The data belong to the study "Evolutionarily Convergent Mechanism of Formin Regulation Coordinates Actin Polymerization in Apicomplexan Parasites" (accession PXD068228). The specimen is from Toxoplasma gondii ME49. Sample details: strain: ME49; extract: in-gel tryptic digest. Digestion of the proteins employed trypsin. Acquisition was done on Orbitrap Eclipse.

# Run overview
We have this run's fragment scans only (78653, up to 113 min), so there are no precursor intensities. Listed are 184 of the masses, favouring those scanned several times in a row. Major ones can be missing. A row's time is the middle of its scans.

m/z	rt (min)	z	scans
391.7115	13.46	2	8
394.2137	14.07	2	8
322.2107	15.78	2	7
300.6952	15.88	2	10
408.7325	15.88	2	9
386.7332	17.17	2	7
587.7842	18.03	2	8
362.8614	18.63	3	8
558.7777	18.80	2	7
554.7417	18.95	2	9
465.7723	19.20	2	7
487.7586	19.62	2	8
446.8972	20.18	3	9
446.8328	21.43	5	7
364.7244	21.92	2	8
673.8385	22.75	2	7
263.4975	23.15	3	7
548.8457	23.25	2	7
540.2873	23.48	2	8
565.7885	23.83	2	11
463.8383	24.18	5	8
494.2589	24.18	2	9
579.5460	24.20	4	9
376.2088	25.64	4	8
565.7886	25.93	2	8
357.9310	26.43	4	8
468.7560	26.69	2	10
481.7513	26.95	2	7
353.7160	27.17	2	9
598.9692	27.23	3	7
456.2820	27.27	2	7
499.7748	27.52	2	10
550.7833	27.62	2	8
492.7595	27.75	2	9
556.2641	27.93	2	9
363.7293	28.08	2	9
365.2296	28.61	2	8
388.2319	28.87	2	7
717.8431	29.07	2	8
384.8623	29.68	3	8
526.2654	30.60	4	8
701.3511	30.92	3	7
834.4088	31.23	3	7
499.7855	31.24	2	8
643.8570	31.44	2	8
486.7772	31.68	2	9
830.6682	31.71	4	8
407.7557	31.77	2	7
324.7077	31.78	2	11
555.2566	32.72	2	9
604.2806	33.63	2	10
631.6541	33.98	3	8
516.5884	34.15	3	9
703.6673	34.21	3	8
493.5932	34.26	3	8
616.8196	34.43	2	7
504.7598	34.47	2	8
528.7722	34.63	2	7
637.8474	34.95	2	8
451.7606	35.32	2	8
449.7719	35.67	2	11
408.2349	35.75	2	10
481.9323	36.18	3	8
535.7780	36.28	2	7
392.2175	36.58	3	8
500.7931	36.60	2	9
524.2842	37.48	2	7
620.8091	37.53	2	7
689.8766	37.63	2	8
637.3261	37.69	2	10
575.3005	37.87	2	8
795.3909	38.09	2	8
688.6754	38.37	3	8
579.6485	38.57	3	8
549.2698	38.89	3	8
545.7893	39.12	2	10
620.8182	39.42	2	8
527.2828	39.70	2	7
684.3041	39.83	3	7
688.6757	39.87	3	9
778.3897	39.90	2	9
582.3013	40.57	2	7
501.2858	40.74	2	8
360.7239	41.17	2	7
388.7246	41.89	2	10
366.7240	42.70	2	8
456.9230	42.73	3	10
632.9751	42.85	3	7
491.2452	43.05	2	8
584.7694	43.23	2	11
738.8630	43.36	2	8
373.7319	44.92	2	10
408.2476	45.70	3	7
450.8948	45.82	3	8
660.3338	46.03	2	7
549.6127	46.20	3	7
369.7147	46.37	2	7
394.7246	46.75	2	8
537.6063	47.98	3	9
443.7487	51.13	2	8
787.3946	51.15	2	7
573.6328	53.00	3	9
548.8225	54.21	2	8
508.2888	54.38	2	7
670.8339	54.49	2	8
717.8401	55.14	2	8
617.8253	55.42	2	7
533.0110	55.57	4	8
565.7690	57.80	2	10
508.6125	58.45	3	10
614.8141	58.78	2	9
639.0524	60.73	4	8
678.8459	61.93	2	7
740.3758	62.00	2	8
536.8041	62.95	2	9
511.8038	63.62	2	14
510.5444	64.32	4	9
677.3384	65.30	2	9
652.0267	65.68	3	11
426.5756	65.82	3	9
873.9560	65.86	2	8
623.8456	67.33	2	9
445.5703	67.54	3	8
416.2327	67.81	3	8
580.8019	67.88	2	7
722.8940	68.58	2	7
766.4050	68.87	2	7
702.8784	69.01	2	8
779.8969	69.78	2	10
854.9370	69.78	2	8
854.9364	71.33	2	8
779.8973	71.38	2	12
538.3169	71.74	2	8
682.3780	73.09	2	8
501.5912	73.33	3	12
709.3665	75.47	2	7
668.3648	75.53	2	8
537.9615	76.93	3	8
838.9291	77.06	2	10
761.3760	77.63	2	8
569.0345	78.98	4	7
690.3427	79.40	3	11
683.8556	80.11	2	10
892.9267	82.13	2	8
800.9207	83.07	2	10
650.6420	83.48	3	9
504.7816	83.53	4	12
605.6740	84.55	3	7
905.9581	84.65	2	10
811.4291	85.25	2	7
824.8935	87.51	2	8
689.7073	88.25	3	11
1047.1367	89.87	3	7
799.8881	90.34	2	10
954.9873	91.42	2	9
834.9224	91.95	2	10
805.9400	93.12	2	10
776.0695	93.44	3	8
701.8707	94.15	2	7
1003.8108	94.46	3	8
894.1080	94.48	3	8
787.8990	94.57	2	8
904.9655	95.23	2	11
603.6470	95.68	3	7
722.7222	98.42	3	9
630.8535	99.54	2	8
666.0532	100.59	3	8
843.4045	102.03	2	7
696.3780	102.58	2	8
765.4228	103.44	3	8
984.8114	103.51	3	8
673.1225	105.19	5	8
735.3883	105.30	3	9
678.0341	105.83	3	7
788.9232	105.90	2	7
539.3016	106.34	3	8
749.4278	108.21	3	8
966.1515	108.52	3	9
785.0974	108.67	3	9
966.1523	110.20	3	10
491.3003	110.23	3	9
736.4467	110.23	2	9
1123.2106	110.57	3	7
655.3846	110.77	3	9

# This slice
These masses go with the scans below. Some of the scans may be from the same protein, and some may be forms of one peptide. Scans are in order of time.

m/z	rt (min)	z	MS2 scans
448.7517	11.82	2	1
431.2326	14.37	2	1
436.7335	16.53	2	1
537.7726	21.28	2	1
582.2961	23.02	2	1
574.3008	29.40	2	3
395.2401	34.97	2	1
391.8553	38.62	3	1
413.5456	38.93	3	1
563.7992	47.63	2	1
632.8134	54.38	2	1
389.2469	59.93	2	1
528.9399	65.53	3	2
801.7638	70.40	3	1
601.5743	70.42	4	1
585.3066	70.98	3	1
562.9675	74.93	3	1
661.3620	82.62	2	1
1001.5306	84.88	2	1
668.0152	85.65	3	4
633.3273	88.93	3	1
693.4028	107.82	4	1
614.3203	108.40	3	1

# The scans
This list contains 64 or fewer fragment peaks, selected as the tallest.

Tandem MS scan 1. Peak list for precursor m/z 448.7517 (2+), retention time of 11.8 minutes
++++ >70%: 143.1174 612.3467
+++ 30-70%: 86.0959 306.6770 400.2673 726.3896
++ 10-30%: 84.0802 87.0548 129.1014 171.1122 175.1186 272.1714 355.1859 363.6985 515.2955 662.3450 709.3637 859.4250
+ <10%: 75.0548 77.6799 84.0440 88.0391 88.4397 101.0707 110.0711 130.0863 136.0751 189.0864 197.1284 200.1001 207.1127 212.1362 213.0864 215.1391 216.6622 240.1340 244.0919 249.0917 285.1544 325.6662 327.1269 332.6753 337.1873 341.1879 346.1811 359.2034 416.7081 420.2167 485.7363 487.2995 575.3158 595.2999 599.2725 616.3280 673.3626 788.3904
Marked peaks: y1+ +R at 175.1186 | y2+ +P at 272.1714 | y3+ +K at 400.2673 | y4+ +D at 515.2955 | y5+ +P at 612.3467 | y5++ at 306.6770 | y6+ +N at 726.3896 | y6++ at 363.6985 | b2+ +GI at 171.1122 | b3+ +N at 285.1544 | y6-NH3+ at 709.3637 | y6-NH3++ at 355.1859 | a2+ at 143.1174 | PD internal at 213.0864 | imm(K-NH3) at 84.0802 | imm(L/I) at 86.0959 | imm(N) at 87.0548 | imm(D) at 88.0391
Peptide: GINPDKPR
Probability: 99%
Apparently also in the isolation window: IGDAQADGEKPSR, charge 3, m/z 448.56; its peaks: y3+ at 359.2034 | y4+ at 487.2995 | y6+ at 673.3626 | y7+ at 788.3904 | y8+ at 859.4250

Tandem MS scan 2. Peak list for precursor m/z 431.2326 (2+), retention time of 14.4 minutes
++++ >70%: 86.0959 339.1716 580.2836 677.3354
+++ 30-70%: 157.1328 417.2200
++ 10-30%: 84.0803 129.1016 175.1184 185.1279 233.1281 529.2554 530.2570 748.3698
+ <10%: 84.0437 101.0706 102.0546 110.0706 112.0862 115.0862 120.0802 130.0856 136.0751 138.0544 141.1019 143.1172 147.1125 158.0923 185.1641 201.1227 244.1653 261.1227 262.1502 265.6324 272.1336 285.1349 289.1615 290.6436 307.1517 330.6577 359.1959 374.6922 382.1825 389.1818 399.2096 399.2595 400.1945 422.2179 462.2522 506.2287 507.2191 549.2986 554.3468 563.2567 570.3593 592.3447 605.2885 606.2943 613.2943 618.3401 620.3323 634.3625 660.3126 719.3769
Marked peaks: y1+ +R at 175.1184 | y2+ +N at 289.1615 | y3+ +Q at 417.2200 | y4+ +Y at 580.2836 | y4++ at 290.6436 | y5+ +P at 677.3354 | y5++ at 339.1716 | y6+ +A at 748.3698 | y6++ at 374.6922 | b2+ +IA at 185.1279 | y1-NH3+ at 158.0923 | y2-NH3+ at 272.1336 | y3-H2O+ at 399.2096 | y3-NH3+ at 400.1945 | y4-NH3+ at 563.2567 | y5-NH3+ at 660.3126 | y5-NH3++ at 330.6577 | a2+ at 157.1328 | PY-CO internal at 233.1281 | PY internal at 261.1227 | PYQ internal at 389.1818 | imm(Q-NH3) at 84.0437 | imm(L/I) at 86.0959 | imm(Q) at 101.0706 | imm(R-NH3) at 112.0862 | imm(Y) at 136.0751
Peptide: IAPYQNR
Probability: 99%

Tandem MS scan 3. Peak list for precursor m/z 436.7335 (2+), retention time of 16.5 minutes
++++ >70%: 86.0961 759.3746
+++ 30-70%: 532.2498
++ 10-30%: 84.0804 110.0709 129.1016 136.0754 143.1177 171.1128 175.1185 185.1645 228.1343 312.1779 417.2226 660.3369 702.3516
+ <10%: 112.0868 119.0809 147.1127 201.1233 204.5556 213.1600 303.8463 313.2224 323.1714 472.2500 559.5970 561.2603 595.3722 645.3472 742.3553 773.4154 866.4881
Marked peaks: y1+ +R at 175.1185 | y3+ +QN at 417.2226 | y4+ +D at 532.2498 | y5++ +L at 323.1714 | y6+ +G at 702.3516 | y7+ +G at 759.3746 | b2+ +LG at 171.1128 | b3+ +G at 228.1343 | y7-NH3+ at 742.3553 | a2+ at 143.1177 | imm(L/I) at 86.0961 | imm(R-NH3) at 112.0868
Peptide: LGGLDQNR
Probability: 99%

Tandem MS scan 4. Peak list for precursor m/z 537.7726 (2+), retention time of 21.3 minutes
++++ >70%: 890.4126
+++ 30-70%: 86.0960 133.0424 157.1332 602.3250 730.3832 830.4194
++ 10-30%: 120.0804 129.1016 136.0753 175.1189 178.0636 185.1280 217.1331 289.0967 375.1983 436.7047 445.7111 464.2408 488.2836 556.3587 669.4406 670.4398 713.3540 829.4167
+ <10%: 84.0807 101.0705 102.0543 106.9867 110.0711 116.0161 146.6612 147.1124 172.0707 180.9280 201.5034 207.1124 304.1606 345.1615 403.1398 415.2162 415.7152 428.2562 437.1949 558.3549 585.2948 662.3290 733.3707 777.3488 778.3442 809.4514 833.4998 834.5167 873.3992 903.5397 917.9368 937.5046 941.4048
Marked peaks: y1+ +R at 175.1189 | y2+ +E at 304.1606 | y3+ +A at 375.1983 | y4+ +I at 488.2836 | y5+ +N at 602.3250 | y6+ +Q at 730.3832 | y7+ +C(+57.02) at 890.4126 | y7++ at 445.7111 | b2+ +AL at 185.1280 | b3+ +C(+57.02) at 345.1615 | y5-NH3+ at 585.2948 | y6-NH3+ at 713.3540 | y7-H2O++ at 436.7047 | y7-NH3++ at 437.1949 | a2+ at 157.1332 | C(+57.02)Q internal at 289.0967 | C(+57.02)QN internal at 403.1398 | imm(L/I) at 86.0960 | imm(Q) at 101.0705 | imm(E) at 102.0543 | imm(C(cam)) at 133.0424
Peptide: ALC(+57.02)QNIAER
Probability: 99%
Apparently also in the isolation window: M(+15.99)KETAEAYIGRPVK, charge 3, m/z 536.95; its peaks: y1+ at 147.1124 | y5+ at 556.3587 | y6+ at 669.4406 | b7+ at 777.3488 | y8+ at 903.5397

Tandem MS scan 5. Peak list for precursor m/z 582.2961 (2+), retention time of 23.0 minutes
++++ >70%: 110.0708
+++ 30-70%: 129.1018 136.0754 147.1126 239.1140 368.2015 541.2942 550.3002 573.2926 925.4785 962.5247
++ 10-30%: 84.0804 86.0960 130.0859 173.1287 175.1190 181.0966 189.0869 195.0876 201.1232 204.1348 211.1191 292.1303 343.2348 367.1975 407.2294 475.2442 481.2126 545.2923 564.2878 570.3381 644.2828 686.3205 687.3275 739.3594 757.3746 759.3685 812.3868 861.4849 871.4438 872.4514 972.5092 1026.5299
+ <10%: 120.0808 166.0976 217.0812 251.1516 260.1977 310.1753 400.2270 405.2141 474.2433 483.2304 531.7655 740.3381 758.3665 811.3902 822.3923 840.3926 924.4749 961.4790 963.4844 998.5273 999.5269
Marked peaks: y1+ +K at 147.1126 | y2+ +L at 260.1977 | y3+ +M(+15.99) at 407.2294 | y7+ at 925.4785 | y8+ +T at 1026.5299 | b2+ +HT at 239.1140 | b4+ +NQ at 481.2126 | b5+ +Y at 644.2828 | b6+ +L at 757.3746 | y1-H2O+ at 129.1018 | y1-NH3+ at 130.0859 | y3-CH4SO+ at 343.2348 | y7-CH4SO+ at 861.4849 | y8-CH4SO+ at 962.5247 | b6-H2O+ at 739.3594 | b6-NH3+ at 740.3381 | a2+ at 211.1191 | prec-CH4SO++ at 550.3002 | prec-H2O++ at 573.2926 | QYL internal at 405.2141 | imm(K-NH3) at 84.0804 | imm(L/I) at 86.0960 | imm(H) at 110.0708 | imm(Y) at 136.0754
Peptide: HTNQYLM(+15.99)LK
Probability: 99%

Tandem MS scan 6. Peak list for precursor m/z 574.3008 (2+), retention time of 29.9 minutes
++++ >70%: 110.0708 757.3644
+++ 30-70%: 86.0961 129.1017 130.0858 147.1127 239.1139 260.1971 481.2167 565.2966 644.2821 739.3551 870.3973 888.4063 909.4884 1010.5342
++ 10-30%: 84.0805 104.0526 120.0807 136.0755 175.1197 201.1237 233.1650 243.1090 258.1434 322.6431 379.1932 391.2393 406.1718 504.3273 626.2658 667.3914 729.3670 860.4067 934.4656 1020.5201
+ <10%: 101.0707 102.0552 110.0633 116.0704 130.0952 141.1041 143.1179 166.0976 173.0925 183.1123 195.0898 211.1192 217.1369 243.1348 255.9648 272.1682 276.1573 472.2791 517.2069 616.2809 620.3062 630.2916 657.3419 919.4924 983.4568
Compared with scan 5, this peptide measures about 15.99 Da lighter. The peaks in common include that scan's b2+, b4+, b5+, b6+, y1+ and y2+. Moved by the same mass: that scan's y3+ to 391.2393, y7+ to 909.4884, y8+ to 1010.5342.
Marked peaks: y1+ +K at 147.1127 | y2+ +L at 260.1971 | y3+ +M at 391.2393 | y4+ +L at 504.3273 | y5+ +Y at 667.3914 | y7+ +NQ at 909.4884 | y8+ +T at 1010.5342 | b2+ +HT at 239.1139 | b4+ +NQ at 481.2167 | b5+ +Y at 644.2821 | b5++ at 322.6431 | b6+ +L at 757.3644 | b7+ +M at 888.4063 | y1-H2O+ at 129.1017 | y1-NH3+ at 130.0858 | b5-H2O+ at 626.2658 | b6-H2O+ at 739.3551 | b7-H2O+ at 870.3973 | a2+ at 211.1192 | a5+ at 616.2809 | a6+ at 729.3670 | a7+ at 860.4067 | prec-H2O++ at 565.2966 | NQ internal at 243.1090 | NQY internal at 406.1718 | imm(K-NH3) at 84.0805 | imm(L/I) at 86.0961 | imm(Q) at 101.0707 | imm(M) at 104.0526 | imm(H) at 110.0708 | imm(Y) at 136.0755
Peptide: HTNQYLMLK
Probability: 99%

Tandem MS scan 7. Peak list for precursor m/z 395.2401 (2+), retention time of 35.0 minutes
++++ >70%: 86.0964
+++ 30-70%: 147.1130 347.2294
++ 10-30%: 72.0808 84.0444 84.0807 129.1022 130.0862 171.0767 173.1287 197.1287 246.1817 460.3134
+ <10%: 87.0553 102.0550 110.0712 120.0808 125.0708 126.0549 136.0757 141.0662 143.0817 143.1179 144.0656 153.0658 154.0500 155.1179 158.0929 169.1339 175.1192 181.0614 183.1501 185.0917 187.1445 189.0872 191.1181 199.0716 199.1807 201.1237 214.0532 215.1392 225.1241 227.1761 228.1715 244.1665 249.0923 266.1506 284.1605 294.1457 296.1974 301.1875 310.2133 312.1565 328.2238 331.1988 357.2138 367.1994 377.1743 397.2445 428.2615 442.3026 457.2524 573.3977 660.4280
Marked peaks: y1+ +K at 147.1130 | y2+ +V at 246.1817 | y3+ +T at 347.2294 | y4+ +L at 460.3134 | y5+ +L at 573.3977 | y6+ +S at 660.4280 | y1-H2O+ at 129.1022 | y1-NH3+ at 130.0862 | y2-H2O+ at 228.1715 | y4-H2O+ at 442.3026 | b2-H2O+ at 199.0716 | b3-H2O+ at 312.1565 | a1+ at 102.0550 | a2+ at 189.0872 | SL-CO internal at 173.1287 | LT-CO internal at 187.1445 | LT-H2O internal at 197.1287 | LL-CO internal at 199.1807 | SL internal at 201.1237 | LT internal at 215.1392 | LL internal at 227.1761 | LLT-H2O internal at 310.2133 | LLT internal at 328.2238 | imm(V) at 72.0808 | imm(E-H2O) at 84.0444 | imm(K-NH3) at 84.0807 | imm(L/I) at 86.0964
Peptide: ESLLTVK
Probability: 99%

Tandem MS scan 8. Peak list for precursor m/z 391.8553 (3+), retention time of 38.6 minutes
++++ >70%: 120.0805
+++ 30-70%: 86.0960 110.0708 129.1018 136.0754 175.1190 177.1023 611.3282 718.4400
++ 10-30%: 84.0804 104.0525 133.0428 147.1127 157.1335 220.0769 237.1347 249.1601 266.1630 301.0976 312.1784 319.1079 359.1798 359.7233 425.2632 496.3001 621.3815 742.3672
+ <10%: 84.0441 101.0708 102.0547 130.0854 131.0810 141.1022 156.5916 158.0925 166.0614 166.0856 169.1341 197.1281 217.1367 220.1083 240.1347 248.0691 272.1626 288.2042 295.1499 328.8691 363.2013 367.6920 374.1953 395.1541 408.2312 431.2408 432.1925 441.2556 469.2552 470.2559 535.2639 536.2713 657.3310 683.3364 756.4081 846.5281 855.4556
Marked peaks: y1+ +R at 175.1190 | y2+ +H at 312.1784 | y2++ at 156.5916 | y3+ +I at 425.2632 | y4+ +A at 496.3001 | y5+ +D at 611.3282 | y6+ +M at 742.3672 | y7+ +L at 855.4556 | b2+ +C(+57.02)S at 248.0691 | b3+ +A at 319.1079 | b4+ +L at 432.1925 | y1-NH3+ at 158.0925 | y2-NH3+ at 295.1499 | b3-H2O+ at 301.0976 | a1+ at 133.0428 | a2+ at 220.0769 | SAL internal at 272.1626 | imm(L/I) at 86.0960 | imm(M) at 104.0525 | imm(H) at 110.0708
Peptide: C(+57.02)SALMDAIHR
Probability: 99%

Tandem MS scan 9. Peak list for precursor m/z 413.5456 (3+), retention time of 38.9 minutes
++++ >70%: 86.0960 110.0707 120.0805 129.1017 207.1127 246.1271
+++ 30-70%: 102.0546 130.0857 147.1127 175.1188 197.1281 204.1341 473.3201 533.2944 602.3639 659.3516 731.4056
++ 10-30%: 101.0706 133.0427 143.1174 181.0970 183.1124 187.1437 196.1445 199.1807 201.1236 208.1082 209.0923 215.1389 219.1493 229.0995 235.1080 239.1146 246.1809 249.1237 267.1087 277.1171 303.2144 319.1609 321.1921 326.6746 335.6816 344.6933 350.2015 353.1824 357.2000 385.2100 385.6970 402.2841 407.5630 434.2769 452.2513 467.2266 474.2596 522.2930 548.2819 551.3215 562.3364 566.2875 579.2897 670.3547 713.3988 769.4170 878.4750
Marked peaks: y1+ +R at 175.1188 | y2+ +K at 303.2144 | y3+ +V at 402.2841 | y4+ +A at 473.3201 | y5+ +E at 602.3639 | y6+ +E at 731.4056 | y7+ +F at 878.4750 | y6-H2O+ at 713.3988 | y6-H2O++ at 357.2000 | a1+ at 133.0427 | a2+ at 246.1271 | imm(L/I) at 86.0960 | imm(E) at 102.0546 | imm(F) at 120.0805
Peptide: C(+57.02)LSFEEAVKR
Probability: 99%

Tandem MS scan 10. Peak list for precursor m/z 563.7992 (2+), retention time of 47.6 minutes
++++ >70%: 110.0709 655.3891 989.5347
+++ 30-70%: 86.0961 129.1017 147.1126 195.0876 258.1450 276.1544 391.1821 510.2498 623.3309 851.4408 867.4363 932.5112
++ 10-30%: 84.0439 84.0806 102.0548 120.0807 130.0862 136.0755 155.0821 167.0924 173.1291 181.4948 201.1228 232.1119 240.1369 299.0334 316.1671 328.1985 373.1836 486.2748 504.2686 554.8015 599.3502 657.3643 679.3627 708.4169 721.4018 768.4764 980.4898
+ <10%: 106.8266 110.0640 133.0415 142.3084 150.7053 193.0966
Marked peaks: y1+ +K at 147.1126 | y2+ +E at 276.1544 | y3+ +D at 391.1821 | y4+ +I at 504.2686 | y8+ at 932.5112 | y9+ +G at 989.5347 | b2+ +HG at 195.0876 | b5+ +PFA at 510.2498 | b6+ +L at 623.3309 | b8+ +ID at 851.4408 | b9+ +E at 980.4898 | y1-H2O+ at 129.1017 | y1-NH3+ at 130.0862 | y2-H2O+ at 258.1450 | y5-H2O+ at 599.3502 | a2+ at 167.0924 | prec-H2O++ at 554.8015 | GP internal at 155.0821 | PFA internal at 316.1671 | PFALID internal at 657.3643 | imm(E-H2O) at 84.0439 | imm(K-NH3) at 84.0806 | imm(L/I) at 86.0961 | imm(E) at 102.0548 | imm(H) at 110.0709 | imm(F) at 120.0807
Peptide: HGPFALIDEK
Probability: 99%

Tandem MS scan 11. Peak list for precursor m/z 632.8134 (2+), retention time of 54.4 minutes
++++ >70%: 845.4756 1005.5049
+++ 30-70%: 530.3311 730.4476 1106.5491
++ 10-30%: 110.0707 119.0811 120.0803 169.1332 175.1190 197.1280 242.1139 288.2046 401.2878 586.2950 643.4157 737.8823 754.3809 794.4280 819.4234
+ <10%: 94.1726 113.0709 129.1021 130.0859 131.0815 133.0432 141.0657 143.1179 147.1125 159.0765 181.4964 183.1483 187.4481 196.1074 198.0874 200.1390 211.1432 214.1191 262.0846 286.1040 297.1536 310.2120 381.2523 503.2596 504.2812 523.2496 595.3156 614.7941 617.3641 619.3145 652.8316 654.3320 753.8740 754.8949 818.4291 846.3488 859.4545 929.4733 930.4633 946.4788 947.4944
Marked peaks: y1+ +R at 175.1190 | y2+ +L at 288.2046 | y3+ +I at 401.2878 | y4+ +E at 530.3311 | y5+ +I at 643.4157 | y6+ +S at 730.4476 | y7+ +D at 845.4756 | y8+ +C(+57.02) at 1005.5049 | y8++ at 503.2596 | y9+ +T at 1106.5491 | b2+ +GT at 159.0765 | b2-H2O+ at 141.0657 | b3-H2O+ at 242.1139 | a2+ at 131.0815 | TC(+57.02) internal at 262.0846 | imm(C(cam)) at 133.0432
Peptide: GTTC(+57.02)DSIEILR
Probability: 99%

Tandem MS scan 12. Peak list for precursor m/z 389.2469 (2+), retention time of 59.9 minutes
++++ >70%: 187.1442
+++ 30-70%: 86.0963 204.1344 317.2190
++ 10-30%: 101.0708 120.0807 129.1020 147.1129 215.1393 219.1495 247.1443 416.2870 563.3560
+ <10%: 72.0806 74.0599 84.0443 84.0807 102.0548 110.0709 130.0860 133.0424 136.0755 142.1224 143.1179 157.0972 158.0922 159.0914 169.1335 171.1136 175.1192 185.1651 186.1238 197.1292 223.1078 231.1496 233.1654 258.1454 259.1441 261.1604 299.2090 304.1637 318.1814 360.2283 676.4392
Marked peaks: y1+ +K at 147.1129 | y2+ +G at 204.1344 | y3+ +L at 317.2190 | y4+ +V at 416.2870 | y5+ +F at 563.3560 | y6+ +L at 676.4392 | b2+ +TL at 215.1393 | y1-H2O+ at 129.1020 | y1-NH3+ at 130.0860 | y2-H2O+ at 186.1238 | y3-H2O+ at 299.2090 | b2-H2O+ at 197.1292 | a1+ at 74.0599 | a2+ at 187.1442 | LG-CO internal at 143.1179 | LG internal at 171.1136 | FV-CO internal at 219.1495 | LF-CO internal at 233.1654 | FV internal at 247.1443 | LF internal at 261.1604 | LFV internal at 360.2283 | imm(V) at 72.0806 | imm(K-NH3) at 84.0807 | imm(L/I) at 86.0963 | imm(F) at 120.0807
Peptide: TLFVLGK
Probability: 99%

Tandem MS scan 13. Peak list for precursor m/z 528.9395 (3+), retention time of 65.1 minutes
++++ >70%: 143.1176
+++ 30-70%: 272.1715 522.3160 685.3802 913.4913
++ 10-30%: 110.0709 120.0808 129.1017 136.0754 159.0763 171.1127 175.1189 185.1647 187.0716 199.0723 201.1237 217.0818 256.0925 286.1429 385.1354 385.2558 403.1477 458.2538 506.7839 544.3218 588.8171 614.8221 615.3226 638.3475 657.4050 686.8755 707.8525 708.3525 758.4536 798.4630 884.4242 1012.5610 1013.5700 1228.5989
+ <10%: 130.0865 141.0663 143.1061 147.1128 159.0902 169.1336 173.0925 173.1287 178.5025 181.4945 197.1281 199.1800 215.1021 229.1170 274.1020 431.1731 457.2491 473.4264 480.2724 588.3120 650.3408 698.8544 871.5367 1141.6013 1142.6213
Marked peaks: y1+ +R at 175.1189 | y2+ +P at 272.1715 | y3+ +L at 385.2558 | y4+ +H at 522.3160 | y5+ +Y at 685.3802 | y6+ +I at 798.4630 | y7+ +D at 913.4913 | y7++ at 457.2491 | y8+ +V at 1012.5610 | y8++ at 506.7839 | y9+ +E at 1141.6013 | y10++ +S at 614.8221 | y11++ +A at 650.3408 | y12++ +D at 707.8525 | b2+ +AV at 171.1127 | b3+ +D at 286.1429 | y12-H2O++ at 698.8544 | a2+ at 143.1176 | AS-H2O internal at 141.0663 | AS internal at 159.0763 | DA internal at 187.0716 | SE-H2O internal at 199.0723 | EV-CO internal at 201.1237 | VD internal at 215.1021 | SE internal at 217.0818 | EV internal at 229.1170 | DAS-H2O internal at 256.0925 | DAS internal at 274.1020 | DASE internal at 403.1477 | imm(H) at 110.0709 | imm(Y) at 136.0754 | y10++ isotope at 615.3226 | y12++ isotope at 708.3525 | y8+ isotope at 1013.5700
Peptide: AVDASEVDIYHLPR
Probability: 99%

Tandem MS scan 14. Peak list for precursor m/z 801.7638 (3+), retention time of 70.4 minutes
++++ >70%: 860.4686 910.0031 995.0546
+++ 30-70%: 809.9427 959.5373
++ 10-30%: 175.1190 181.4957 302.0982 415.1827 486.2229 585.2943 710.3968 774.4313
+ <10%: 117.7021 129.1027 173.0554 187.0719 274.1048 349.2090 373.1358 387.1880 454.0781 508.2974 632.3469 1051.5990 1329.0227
Marked peaks: y1+ +R at 175.1190 | y4+ +PVH at 508.2974 | y11++ at 632.3469 | y13++ +GV at 710.3968 | y14++ +Q at 774.4313 | y15++ +A at 809.9427 | y16++ +T at 860.4686 | y17++ +V at 910.0031 | y18++ +V at 959.5373 | y19++ +A at 995.0546 | y20++ +I at 1051.5990 | b2+ +DG at 173.0554 | b3+ +E at 302.0982 | b4+ +I at 415.1827 | b5+ +A at 486.2229 | b6+ +V at 585.2943 | a3+ at 274.1048 | a4+ at 387.1880 | GE internal at 187.0719
Peptide: DGEIAVVTAQGVGQLEATRPVHR
Probability: 99%

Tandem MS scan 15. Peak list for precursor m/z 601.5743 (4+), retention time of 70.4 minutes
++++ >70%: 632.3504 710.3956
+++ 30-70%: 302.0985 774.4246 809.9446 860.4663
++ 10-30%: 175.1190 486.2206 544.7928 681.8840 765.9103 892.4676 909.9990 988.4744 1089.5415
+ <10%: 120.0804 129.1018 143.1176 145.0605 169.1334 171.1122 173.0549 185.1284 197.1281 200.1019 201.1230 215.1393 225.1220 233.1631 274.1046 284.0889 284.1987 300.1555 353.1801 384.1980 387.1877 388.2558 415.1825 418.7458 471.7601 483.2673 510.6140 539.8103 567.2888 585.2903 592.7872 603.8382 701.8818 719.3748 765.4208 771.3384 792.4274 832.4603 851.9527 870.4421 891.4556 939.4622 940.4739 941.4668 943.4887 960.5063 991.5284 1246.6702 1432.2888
Same neutral mass as scan 14, in a different charge state and at about the same time. Recurring here: scan 14's b6+, y1+, y11++, y13++, y14++, y15++, y16++ and y17++.
Marked peaks: y1+ +R at 175.1190 | y7++ at 418.7458 | y8++ +E at 483.2673 | y9++ +L at 539.8103 | y10++ +Q at 603.8382 | y11++ +G at 632.3504 | y12++ +V at 681.8840 | y13++ +G at 710.3956 | y14++ +Q at 774.4246 | y15++ +A at 809.9446 | y16++ +T at 860.4663 | y17++ +V at 909.9990 | b2+ +DG at 173.0549 | b3+ +E at 302.0985 | b4+ +I at 415.1825 | b5+ +A at 486.2206 | b6+ +V at 585.2903 | y11-NH3+ at 1246.6702 | y13-NH3++ at 701.8818 | y14-H2O++ at 765.4208 | y14-NH3++ at 765.9103 | y16-NH3++ at 851.9527 | b3-H2O+ at 284.0889 | a2+ at 145.0605 | a3+ at 274.1046 | a4+ at 387.1877 | AV-CO internal at 143.1176 | PV-CO internal at 169.1334 | AV internal at 171.1122 | IA internal at 185.1284 | PV internal at 197.1281 | AQ internal at 200.1019 | VT internal at 201.1230 | IAV internal at 284.1987 | GEI internal at 300.1555
Peptide: DGEIAVVTAQGVGQLEATRPVHR
Probability: 99%

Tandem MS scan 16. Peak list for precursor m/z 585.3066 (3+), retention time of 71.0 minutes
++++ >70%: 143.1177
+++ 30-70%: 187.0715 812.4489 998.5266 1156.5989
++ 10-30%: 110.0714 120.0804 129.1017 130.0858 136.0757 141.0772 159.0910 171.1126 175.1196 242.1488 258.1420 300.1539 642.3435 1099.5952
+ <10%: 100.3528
Marked peaks: y5+ at 642.3435 | y7+ +GL at 812.4489 | y8+ +W at 998.5266 | y10+ +GT at 1156.5989 | b2+ +AV at 171.1126 | y1-H2O+ at 129.1017 | y1-NH3+ at 130.0858 | a2+ at 143.1177 | GE internal at 187.0715 | LQ internal at 242.1488 | imm(H) at 110.0714 | imm(W) at 159.0910
Peptide: AVGELQGTWGLC(+57.02)VVHK
Probability: 90%

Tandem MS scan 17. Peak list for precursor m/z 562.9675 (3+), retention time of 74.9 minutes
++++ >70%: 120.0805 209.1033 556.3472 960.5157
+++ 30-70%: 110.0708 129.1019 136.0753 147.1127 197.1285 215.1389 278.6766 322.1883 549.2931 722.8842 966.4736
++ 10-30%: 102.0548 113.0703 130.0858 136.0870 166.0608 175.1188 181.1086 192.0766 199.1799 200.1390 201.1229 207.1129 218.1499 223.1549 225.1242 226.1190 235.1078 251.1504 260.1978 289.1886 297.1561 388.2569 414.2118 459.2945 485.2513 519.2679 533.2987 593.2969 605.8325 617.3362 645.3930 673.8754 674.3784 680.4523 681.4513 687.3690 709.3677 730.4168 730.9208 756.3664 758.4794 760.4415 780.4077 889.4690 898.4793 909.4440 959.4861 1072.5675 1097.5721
Marked peaks: y1+ +K at 147.1127 | y2+ +L at 260.1978 | y4+ +GA at 388.2569 | y5+ +A at 459.2945 | y6+ +P at 556.3472 | y6++ at 278.6766 | y8+ +GF at 760.4415 | y9+ +E at 889.4690 | y10+ +A at 960.5157 | y11+ +H at 1097.5721 | y11++ at 549.2931 | y12++ +L at 605.8325 | y13++ +Y at 687.3690 | y14++ +A at 722.8842 | y1-H2O+ at 129.1019 | y1-NH3+ at 130.0858 | b2-H2O+ at 225.1242 | b6-H2O+ at 709.3677 | b7-H2O+ at 780.4077 | b8-H2O+ at 909.4440 | b9-H2O+ at 966.4736 | a1+ at 102.0548 | a2+ at 215.1389 | HA-CO internal at 181.1086 | AY-CO internal at 207.1129 | HA internal at 209.1033 | LH-CO internal at 223.1549 | PAG internal at 226.1190 | AY internal at 235.1078 | LH internal at 251.1504 | PAGA internal at 297.1561 | LHA internal at 322.1883 | YLH internal at 414.2118 | AYLH internal at 485.2513 | imm(H) at 110.0708 | imm(F) at 120.0805 | imm(Y) at 136.0753
Peptide: ELAYLHAEGFPAGALK
Probability: 99%

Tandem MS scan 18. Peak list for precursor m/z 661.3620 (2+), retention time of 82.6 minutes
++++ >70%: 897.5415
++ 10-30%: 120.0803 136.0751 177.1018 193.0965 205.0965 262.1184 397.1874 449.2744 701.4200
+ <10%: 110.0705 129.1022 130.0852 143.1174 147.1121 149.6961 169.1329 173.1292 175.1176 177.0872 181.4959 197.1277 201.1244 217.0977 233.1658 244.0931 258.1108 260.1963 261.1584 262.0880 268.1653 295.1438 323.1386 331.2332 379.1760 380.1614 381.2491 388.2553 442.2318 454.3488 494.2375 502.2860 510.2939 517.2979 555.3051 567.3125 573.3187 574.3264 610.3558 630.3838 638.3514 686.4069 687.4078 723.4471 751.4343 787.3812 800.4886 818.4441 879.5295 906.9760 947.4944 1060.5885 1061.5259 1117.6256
Marked peaks: y1+ +K at 147.1121 | y2+ +L at 260.1963 | y3+ +A at 331.2332 | y4+ +G at 388.2553 | y5+ +E at 517.2979 | y6+ +L at 630.3838 | y7+ +A at 701.4200 | y8+ +V at 800.4886 | y9+ +P at 897.5415 | y9++ at 449.2744 | y11+ +GY at 1117.6256 | b2+ +GF at 205.0965 | b3+ +G at 262.1184 | y1-H2O+ at 129.1022 | y1-NH3+ at 130.0852 | y9-H2O+ at 879.5295 | a2+ at 177.1018 | PV-CO internal at 169.1329 | PV internal at 197.1277 | EGA internal at 258.1108 | PVA internal at 268.1653 | PVAL internal at 381.2491 | PVALE internal at 510.2939 | PVALEG internal at 567.3125 | imm(F) at 120.0803 | imm(Y) at 136.0751
Peptide: GFGYPVALEGALK
Probability: 99%

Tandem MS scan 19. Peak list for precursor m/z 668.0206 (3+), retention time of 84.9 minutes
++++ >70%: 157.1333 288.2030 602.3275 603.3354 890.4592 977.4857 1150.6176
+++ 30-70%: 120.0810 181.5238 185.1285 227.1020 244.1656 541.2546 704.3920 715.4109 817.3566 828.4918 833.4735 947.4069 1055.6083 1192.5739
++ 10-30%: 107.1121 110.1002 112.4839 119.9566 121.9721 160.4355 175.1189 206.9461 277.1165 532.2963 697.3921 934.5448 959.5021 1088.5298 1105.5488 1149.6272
Marked peaks: y1+ +R at 175.1189 | y5+ at 603.3354 | y6+ +T at 704.3920 | y8+ +GE at 890.4592 | y9+ +S at 977.4857 | y10+ +Q at 1105.5488 | y11+ +S at 1192.5739 | b7+ at 697.3921 | y10-NH3+ at 1088.5298
Peptide: QDAGVLLLSQSGETLDTVR
Probability: 90%

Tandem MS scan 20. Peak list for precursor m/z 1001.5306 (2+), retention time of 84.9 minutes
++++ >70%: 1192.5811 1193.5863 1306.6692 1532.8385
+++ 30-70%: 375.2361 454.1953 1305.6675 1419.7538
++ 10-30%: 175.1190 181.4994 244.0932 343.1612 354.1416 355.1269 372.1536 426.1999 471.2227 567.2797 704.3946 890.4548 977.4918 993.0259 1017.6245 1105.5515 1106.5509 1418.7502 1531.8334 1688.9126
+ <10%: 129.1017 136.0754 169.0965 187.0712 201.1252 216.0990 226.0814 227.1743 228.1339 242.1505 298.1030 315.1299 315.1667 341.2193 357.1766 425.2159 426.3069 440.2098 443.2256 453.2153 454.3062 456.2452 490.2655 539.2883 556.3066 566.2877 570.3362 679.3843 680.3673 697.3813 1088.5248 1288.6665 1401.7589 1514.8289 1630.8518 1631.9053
The same neutral mass as scan 19, in a different charge state and at about the same time. The peaks in common include scan 19's y1+, y6+, y8+, y9+, y10+ and y11+.
Marked peaks: y1+ +R at 175.1190 | y3+ +TV at 375.2361 | y4+ +D at 490.2655 | y6+ +TL at 704.3946 | y8+ +GE at 890.4548 | y9+ +S at 977.4918 | y10+ +Q at 1105.5515 | y11+ +S at 1192.5811 | y12+ +L at 1305.6675 | y13+ +L at 1418.7502 | y14+ +L at 1531.8334 | b2+ +QD at 244.0932 | b3+ +A at 315.1299 | b4+ +G at 372.1536 | b5+ +V at 471.2227 | y10-NH3+ at 1088.5248 | b2-H2O+ at 226.0814 | b3-NH3+ at 298.1030 | b4-H2O+ at 354.1416 | b4-NH3+ at 355.1269 | b5-NH3+ at 454.1953 | b6-NH3+ at 567.2797 | b7-H2O+ at 679.3843 | b7-NH3+ at 680.3673 | a2+ at 216.0990 | a5+ at 443.2256 | DA internal at 187.0712 | LS internal at 201.1252 | LL internal at 227.1743 | AGV internal at 228.1339 | AGVL internal at 341.2193 | DAGV internal at 343.1612 | y11+ isotope at 1193.5863
Peptide: QDAGVLLLSQSGETLDTVR
Probability: 99%

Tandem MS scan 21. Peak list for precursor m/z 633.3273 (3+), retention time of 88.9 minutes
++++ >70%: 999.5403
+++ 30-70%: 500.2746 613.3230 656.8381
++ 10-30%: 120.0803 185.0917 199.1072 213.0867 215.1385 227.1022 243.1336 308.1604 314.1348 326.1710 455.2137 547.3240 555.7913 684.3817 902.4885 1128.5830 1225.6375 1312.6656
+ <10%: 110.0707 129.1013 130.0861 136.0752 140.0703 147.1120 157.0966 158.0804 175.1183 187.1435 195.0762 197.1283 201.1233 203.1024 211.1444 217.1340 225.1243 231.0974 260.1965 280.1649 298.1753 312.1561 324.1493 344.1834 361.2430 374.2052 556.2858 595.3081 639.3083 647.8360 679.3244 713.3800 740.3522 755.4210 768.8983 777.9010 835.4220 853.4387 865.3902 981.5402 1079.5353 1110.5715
Marked peaks: y1+ +K at 147.1120 | y2+ +L at 260.1965 | y3+ +T at 361.2430 | y4+ +W at 547.3240 | y5+ +H at 684.3817 | y6+ +A at 755.4210 | y7+ +F at 902.4885 | y8+ +P at 999.5403 | y8++ at 500.2746 | y9+ +E at 1128.5830 | y10+ +P at 1225.6375 | y10++ at 613.3230 | y11+ +S at 1312.6656 | y11++ at 656.8381 | y12++ +L at 713.3800 | y13++ +E at 777.9010 | b2+ +ET at 231.0974 | b3+ +I at 344.1834 | y1-H2O+ at 129.1013 | y1-NH3+ at 130.0861 | y9-H2O+ at 1110.5715 | y9-H2O++ at 555.7913 | y9-NH3++ at 556.2858 | y11-H2O++ at 647.8360 | y13-H2O++ at 768.8983 | b2-H2O+ at 213.0867 | b3-H2O+ at 326.1710 | b4-H2O+ at 455.2137 | a2+ at 203.1024 | SP-CO internal at 157.0966 | SP internal at 185.0917 | TI-CO internal at 187.1435 | TI-H2O internal at 197.1283 | PE-CO internal at 199.1072 | LS internal at 201.1233 | TI internal at 215.1385 | IE-H2O internal at 225.1243 | PE internal at 227.1022 | IE internal at 243.1336 | LSP-H2O internal at 280.1649 | LSP internal at 298.1753 | SPE internal at 314.1348 | PFAHW internal at 639.3083 | PEPFAH internal at 679.3244 | PFAHWT internal at 740.3522 | imm(H) at 110.0707 | imm(F) at 120.0803
Peptide: ETIELSPEPFAHWTLK
Probability: 99%

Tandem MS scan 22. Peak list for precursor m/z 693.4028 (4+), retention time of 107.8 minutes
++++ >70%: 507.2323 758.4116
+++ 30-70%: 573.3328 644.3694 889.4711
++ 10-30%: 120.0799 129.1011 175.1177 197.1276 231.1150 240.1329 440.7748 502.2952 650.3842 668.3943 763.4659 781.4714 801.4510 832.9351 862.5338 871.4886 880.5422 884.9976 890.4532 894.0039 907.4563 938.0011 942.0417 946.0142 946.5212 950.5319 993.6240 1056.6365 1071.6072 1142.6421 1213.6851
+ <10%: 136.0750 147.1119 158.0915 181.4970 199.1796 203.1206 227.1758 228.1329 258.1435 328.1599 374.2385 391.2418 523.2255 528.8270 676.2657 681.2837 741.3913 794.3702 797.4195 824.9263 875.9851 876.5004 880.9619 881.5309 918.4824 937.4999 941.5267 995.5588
Marked peaks: y1+ +K at 147.1119 | y3+ +QV at 374.2385 | y4+ +Q at 502.2952 | y5+ +A at 573.3328 | y6+ +A at 644.3694 | y7+ +N at 758.4116 | y8+ +L at 871.4886 | y10+ +SL at 1071.6072 | y11+ +A at 1142.6421 | y12+ +A at 1213.6851 | y15++ +DQH at 797.4195 | y16++ +A at 832.9351 | y17++ +L at 889.4711 | y18++ +L at 946.0142 | y19++ +V at 995.5588 | b2+ +EK at 258.1435 | b6+ at 668.3943 | b7+ +L at 781.4714 | b7++ at 391.2418 | b8+ +V at 880.5422 | b8++ at 440.7748 | b9+ +L at 993.6240 | b17++ at 894.0039 | b18++ +L at 950.5319 | y1-H2O+ at 129.1011 | y7-NH3+ at 741.3913 | y17-NH3++ at 880.9619 | y18-NH3++ at 937.4999 | b2-H2O+ at 240.1329 | b6-H2O+ at 650.3842 | b7-H2O+ at 763.4659 | b8-H2O+ at 862.5338 | b17-H2O++ at 884.9976 | b18-H2O++ at 941.5267 | b18-NH3++ at 942.0417 | PV internal at 197.1276 | IL-CO internal at 199.1796 | IL internal at 227.1758 | LN internal at 228.1329 | AQQ internal at 328.1599 | y18-NH3++ isotope at 938.0011 | y18++ isotope at 946.5212
Peptide: EKTPVILVLLADQHAASLLNAAQQVK
Probability: 99%

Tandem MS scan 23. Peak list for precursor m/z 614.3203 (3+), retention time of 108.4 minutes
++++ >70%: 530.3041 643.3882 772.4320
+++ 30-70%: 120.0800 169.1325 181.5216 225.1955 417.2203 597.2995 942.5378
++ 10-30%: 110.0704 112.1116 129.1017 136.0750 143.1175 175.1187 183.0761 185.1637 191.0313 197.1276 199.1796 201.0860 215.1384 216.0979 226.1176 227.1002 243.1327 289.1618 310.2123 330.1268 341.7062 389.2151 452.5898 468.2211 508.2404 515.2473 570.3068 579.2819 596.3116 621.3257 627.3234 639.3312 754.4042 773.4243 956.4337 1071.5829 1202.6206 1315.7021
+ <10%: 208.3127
Marked peaks: y1+ +R at 175.1187 | y2+ +N at 289.1618 | y3+ +Q at 417.2203 | y4+ +L at 530.3041 | y5+ +I at 643.3882 | y6+ +E at 772.4320 | y8+ +GL at 942.5378 | y9+ +E at 1071.5829 | y10+ +M at 1202.6206 | y11+ +L at 1315.7021 | b2+ +EA at 201.0860 | b3+ +E at 330.1268 | b6+ +PVL at 639.3312 | b9+ +MEG at 956.4337 | b2-H2O+ at 183.0761 | b5-H2O+ at 508.2404 | b6-H2O+ at 621.3257 | PV-CO internal at 169.1325 | PV internal at 197.1276 | LE-CO internal at 215.1384 | EP internal at 227.1002 | LE internal at 243.1327 | PVL internal at 310.2123
Peptide: EAEPVLMEGLEILQNR
Probability: 99%

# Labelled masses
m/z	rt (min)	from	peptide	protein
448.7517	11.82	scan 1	GINPDKPR	glutamine--fructose-6-phosphate transaminase (isomerizing) (S8F2U3)
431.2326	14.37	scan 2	IAPYQNR	glutamine--fructose-6-phosphate transaminase (isomerizing) (S8F2U3)
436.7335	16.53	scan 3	LGGLDQNR	glutamine--fructose-6-phosphate transaminase (isomerizing) (S8F2U3)
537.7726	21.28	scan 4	ALC(+57.02)QNIAER	glutamine--fructose-6-phosphate transaminase (isomerizing) (S8F2U3)
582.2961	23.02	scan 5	HTNQYLM(+15.99)LK	glutamine--fructose-6-phosphate transaminase (isomerizing) (S8F2U3)
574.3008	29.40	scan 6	HTNQYLMLK	glutamine--fructose-6-phosphate transaminase (isomerizing) (S8F2U3)
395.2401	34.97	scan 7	ESLLTVK	glutamine--fructose-6-phosphate transaminase (isomerizing) (S8F2U3)
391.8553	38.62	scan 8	C(+57.02)SALMDAIHR	glutamine--fructose-6-phosphate transaminase (isomerizing) (S8F2U3)
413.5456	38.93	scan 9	C(+57.02)LSFEEAVKR	glutamine--fructose-6-phosphate transaminase (isomerizing) (S8F2U3)
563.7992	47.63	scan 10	HGPFALIDEK	glutamine--fructose-6-phosphate transaminase (isomerizing) (S8F2U3)
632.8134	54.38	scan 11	GTTC(+57.02)DSIEILR	glutamine--fructose-6-phosphate transaminase (isomerizing) (S8F2U3)
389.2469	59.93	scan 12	TLFVLGK	glutamine--fructose-6-phosphate transaminase (isomerizing) (S8F2U3)
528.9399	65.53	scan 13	AVDASEVDIYHLPR	glutamine--fructose-6-phosphate transaminase (isomerizing) (S8F2U3)
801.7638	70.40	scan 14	DGEIAVVTAQGVGQLEATRPVHR	glutamine--fructose-6-phosphate transaminase (isomerizing) (S8F2U3)
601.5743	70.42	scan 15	DGEIAVVTAQGVGQLEATRPVHR	glutamine--fructose-6-phosphate transaminase (isomerizing) (S8F2U3)
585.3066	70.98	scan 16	AVGELQGTWGLC(+57.02)VVHK	glutamine--fructose-6-phosphate transaminase (isomerizing) (S8F2U3)
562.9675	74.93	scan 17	ELAYLHAEGFPAGALK	glutamine--fructose-6-phosphate transaminase (isomerizing) (S8F2U3)
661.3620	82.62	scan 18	GFGYPVALEGALK	glutamine--fructose-6-phosphate transaminase (isomerizing) (S8F2U3)
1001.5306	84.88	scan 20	QDAGVLLLSQSGETLDTVR	glutamine--fructose-6-phosphate transaminase (isomerizing) (S8F2U3)
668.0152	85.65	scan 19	QDAGVLLLSQSGETLDTVR	glutamine--fructose-6-phosphate transaminase (isomerizing) (S8F2U3)
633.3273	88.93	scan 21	ETIELSPEPFAHWTLK	glutamine--fructose-6-phosphate transaminase (isomerizing) (S8F2U3)
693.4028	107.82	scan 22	EKTPVILVLLADQHAASLLNAAQQVK	glutamine--fructose-6-phosphate transaminase (isomerizing) (S8F2U3)
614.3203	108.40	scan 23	EAEPVLMEGLEILQNR	glutamine--fructose-6-phosphate transaminase (isomerizing) (S8F2U3)

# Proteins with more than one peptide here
- Scans 1, 2, 3, 4, 5, 6, 7, 8, 9, 10, 11, 12, 13, 14, 15, 16, 17, 18, 19, 20, 21, 22 and 23: 20 peptides of glutamine--fructose-6-phosphate transaminase (isomerizing) (TGME49_231350, S8F2U3). These scans cover residues 260-275, 300-310, 429-454, 490-521, 525-540, 559-565, 568-582, 614-646, 720-729, 742-750, 756-775, 778-829 and 882-889 of its 898 residues.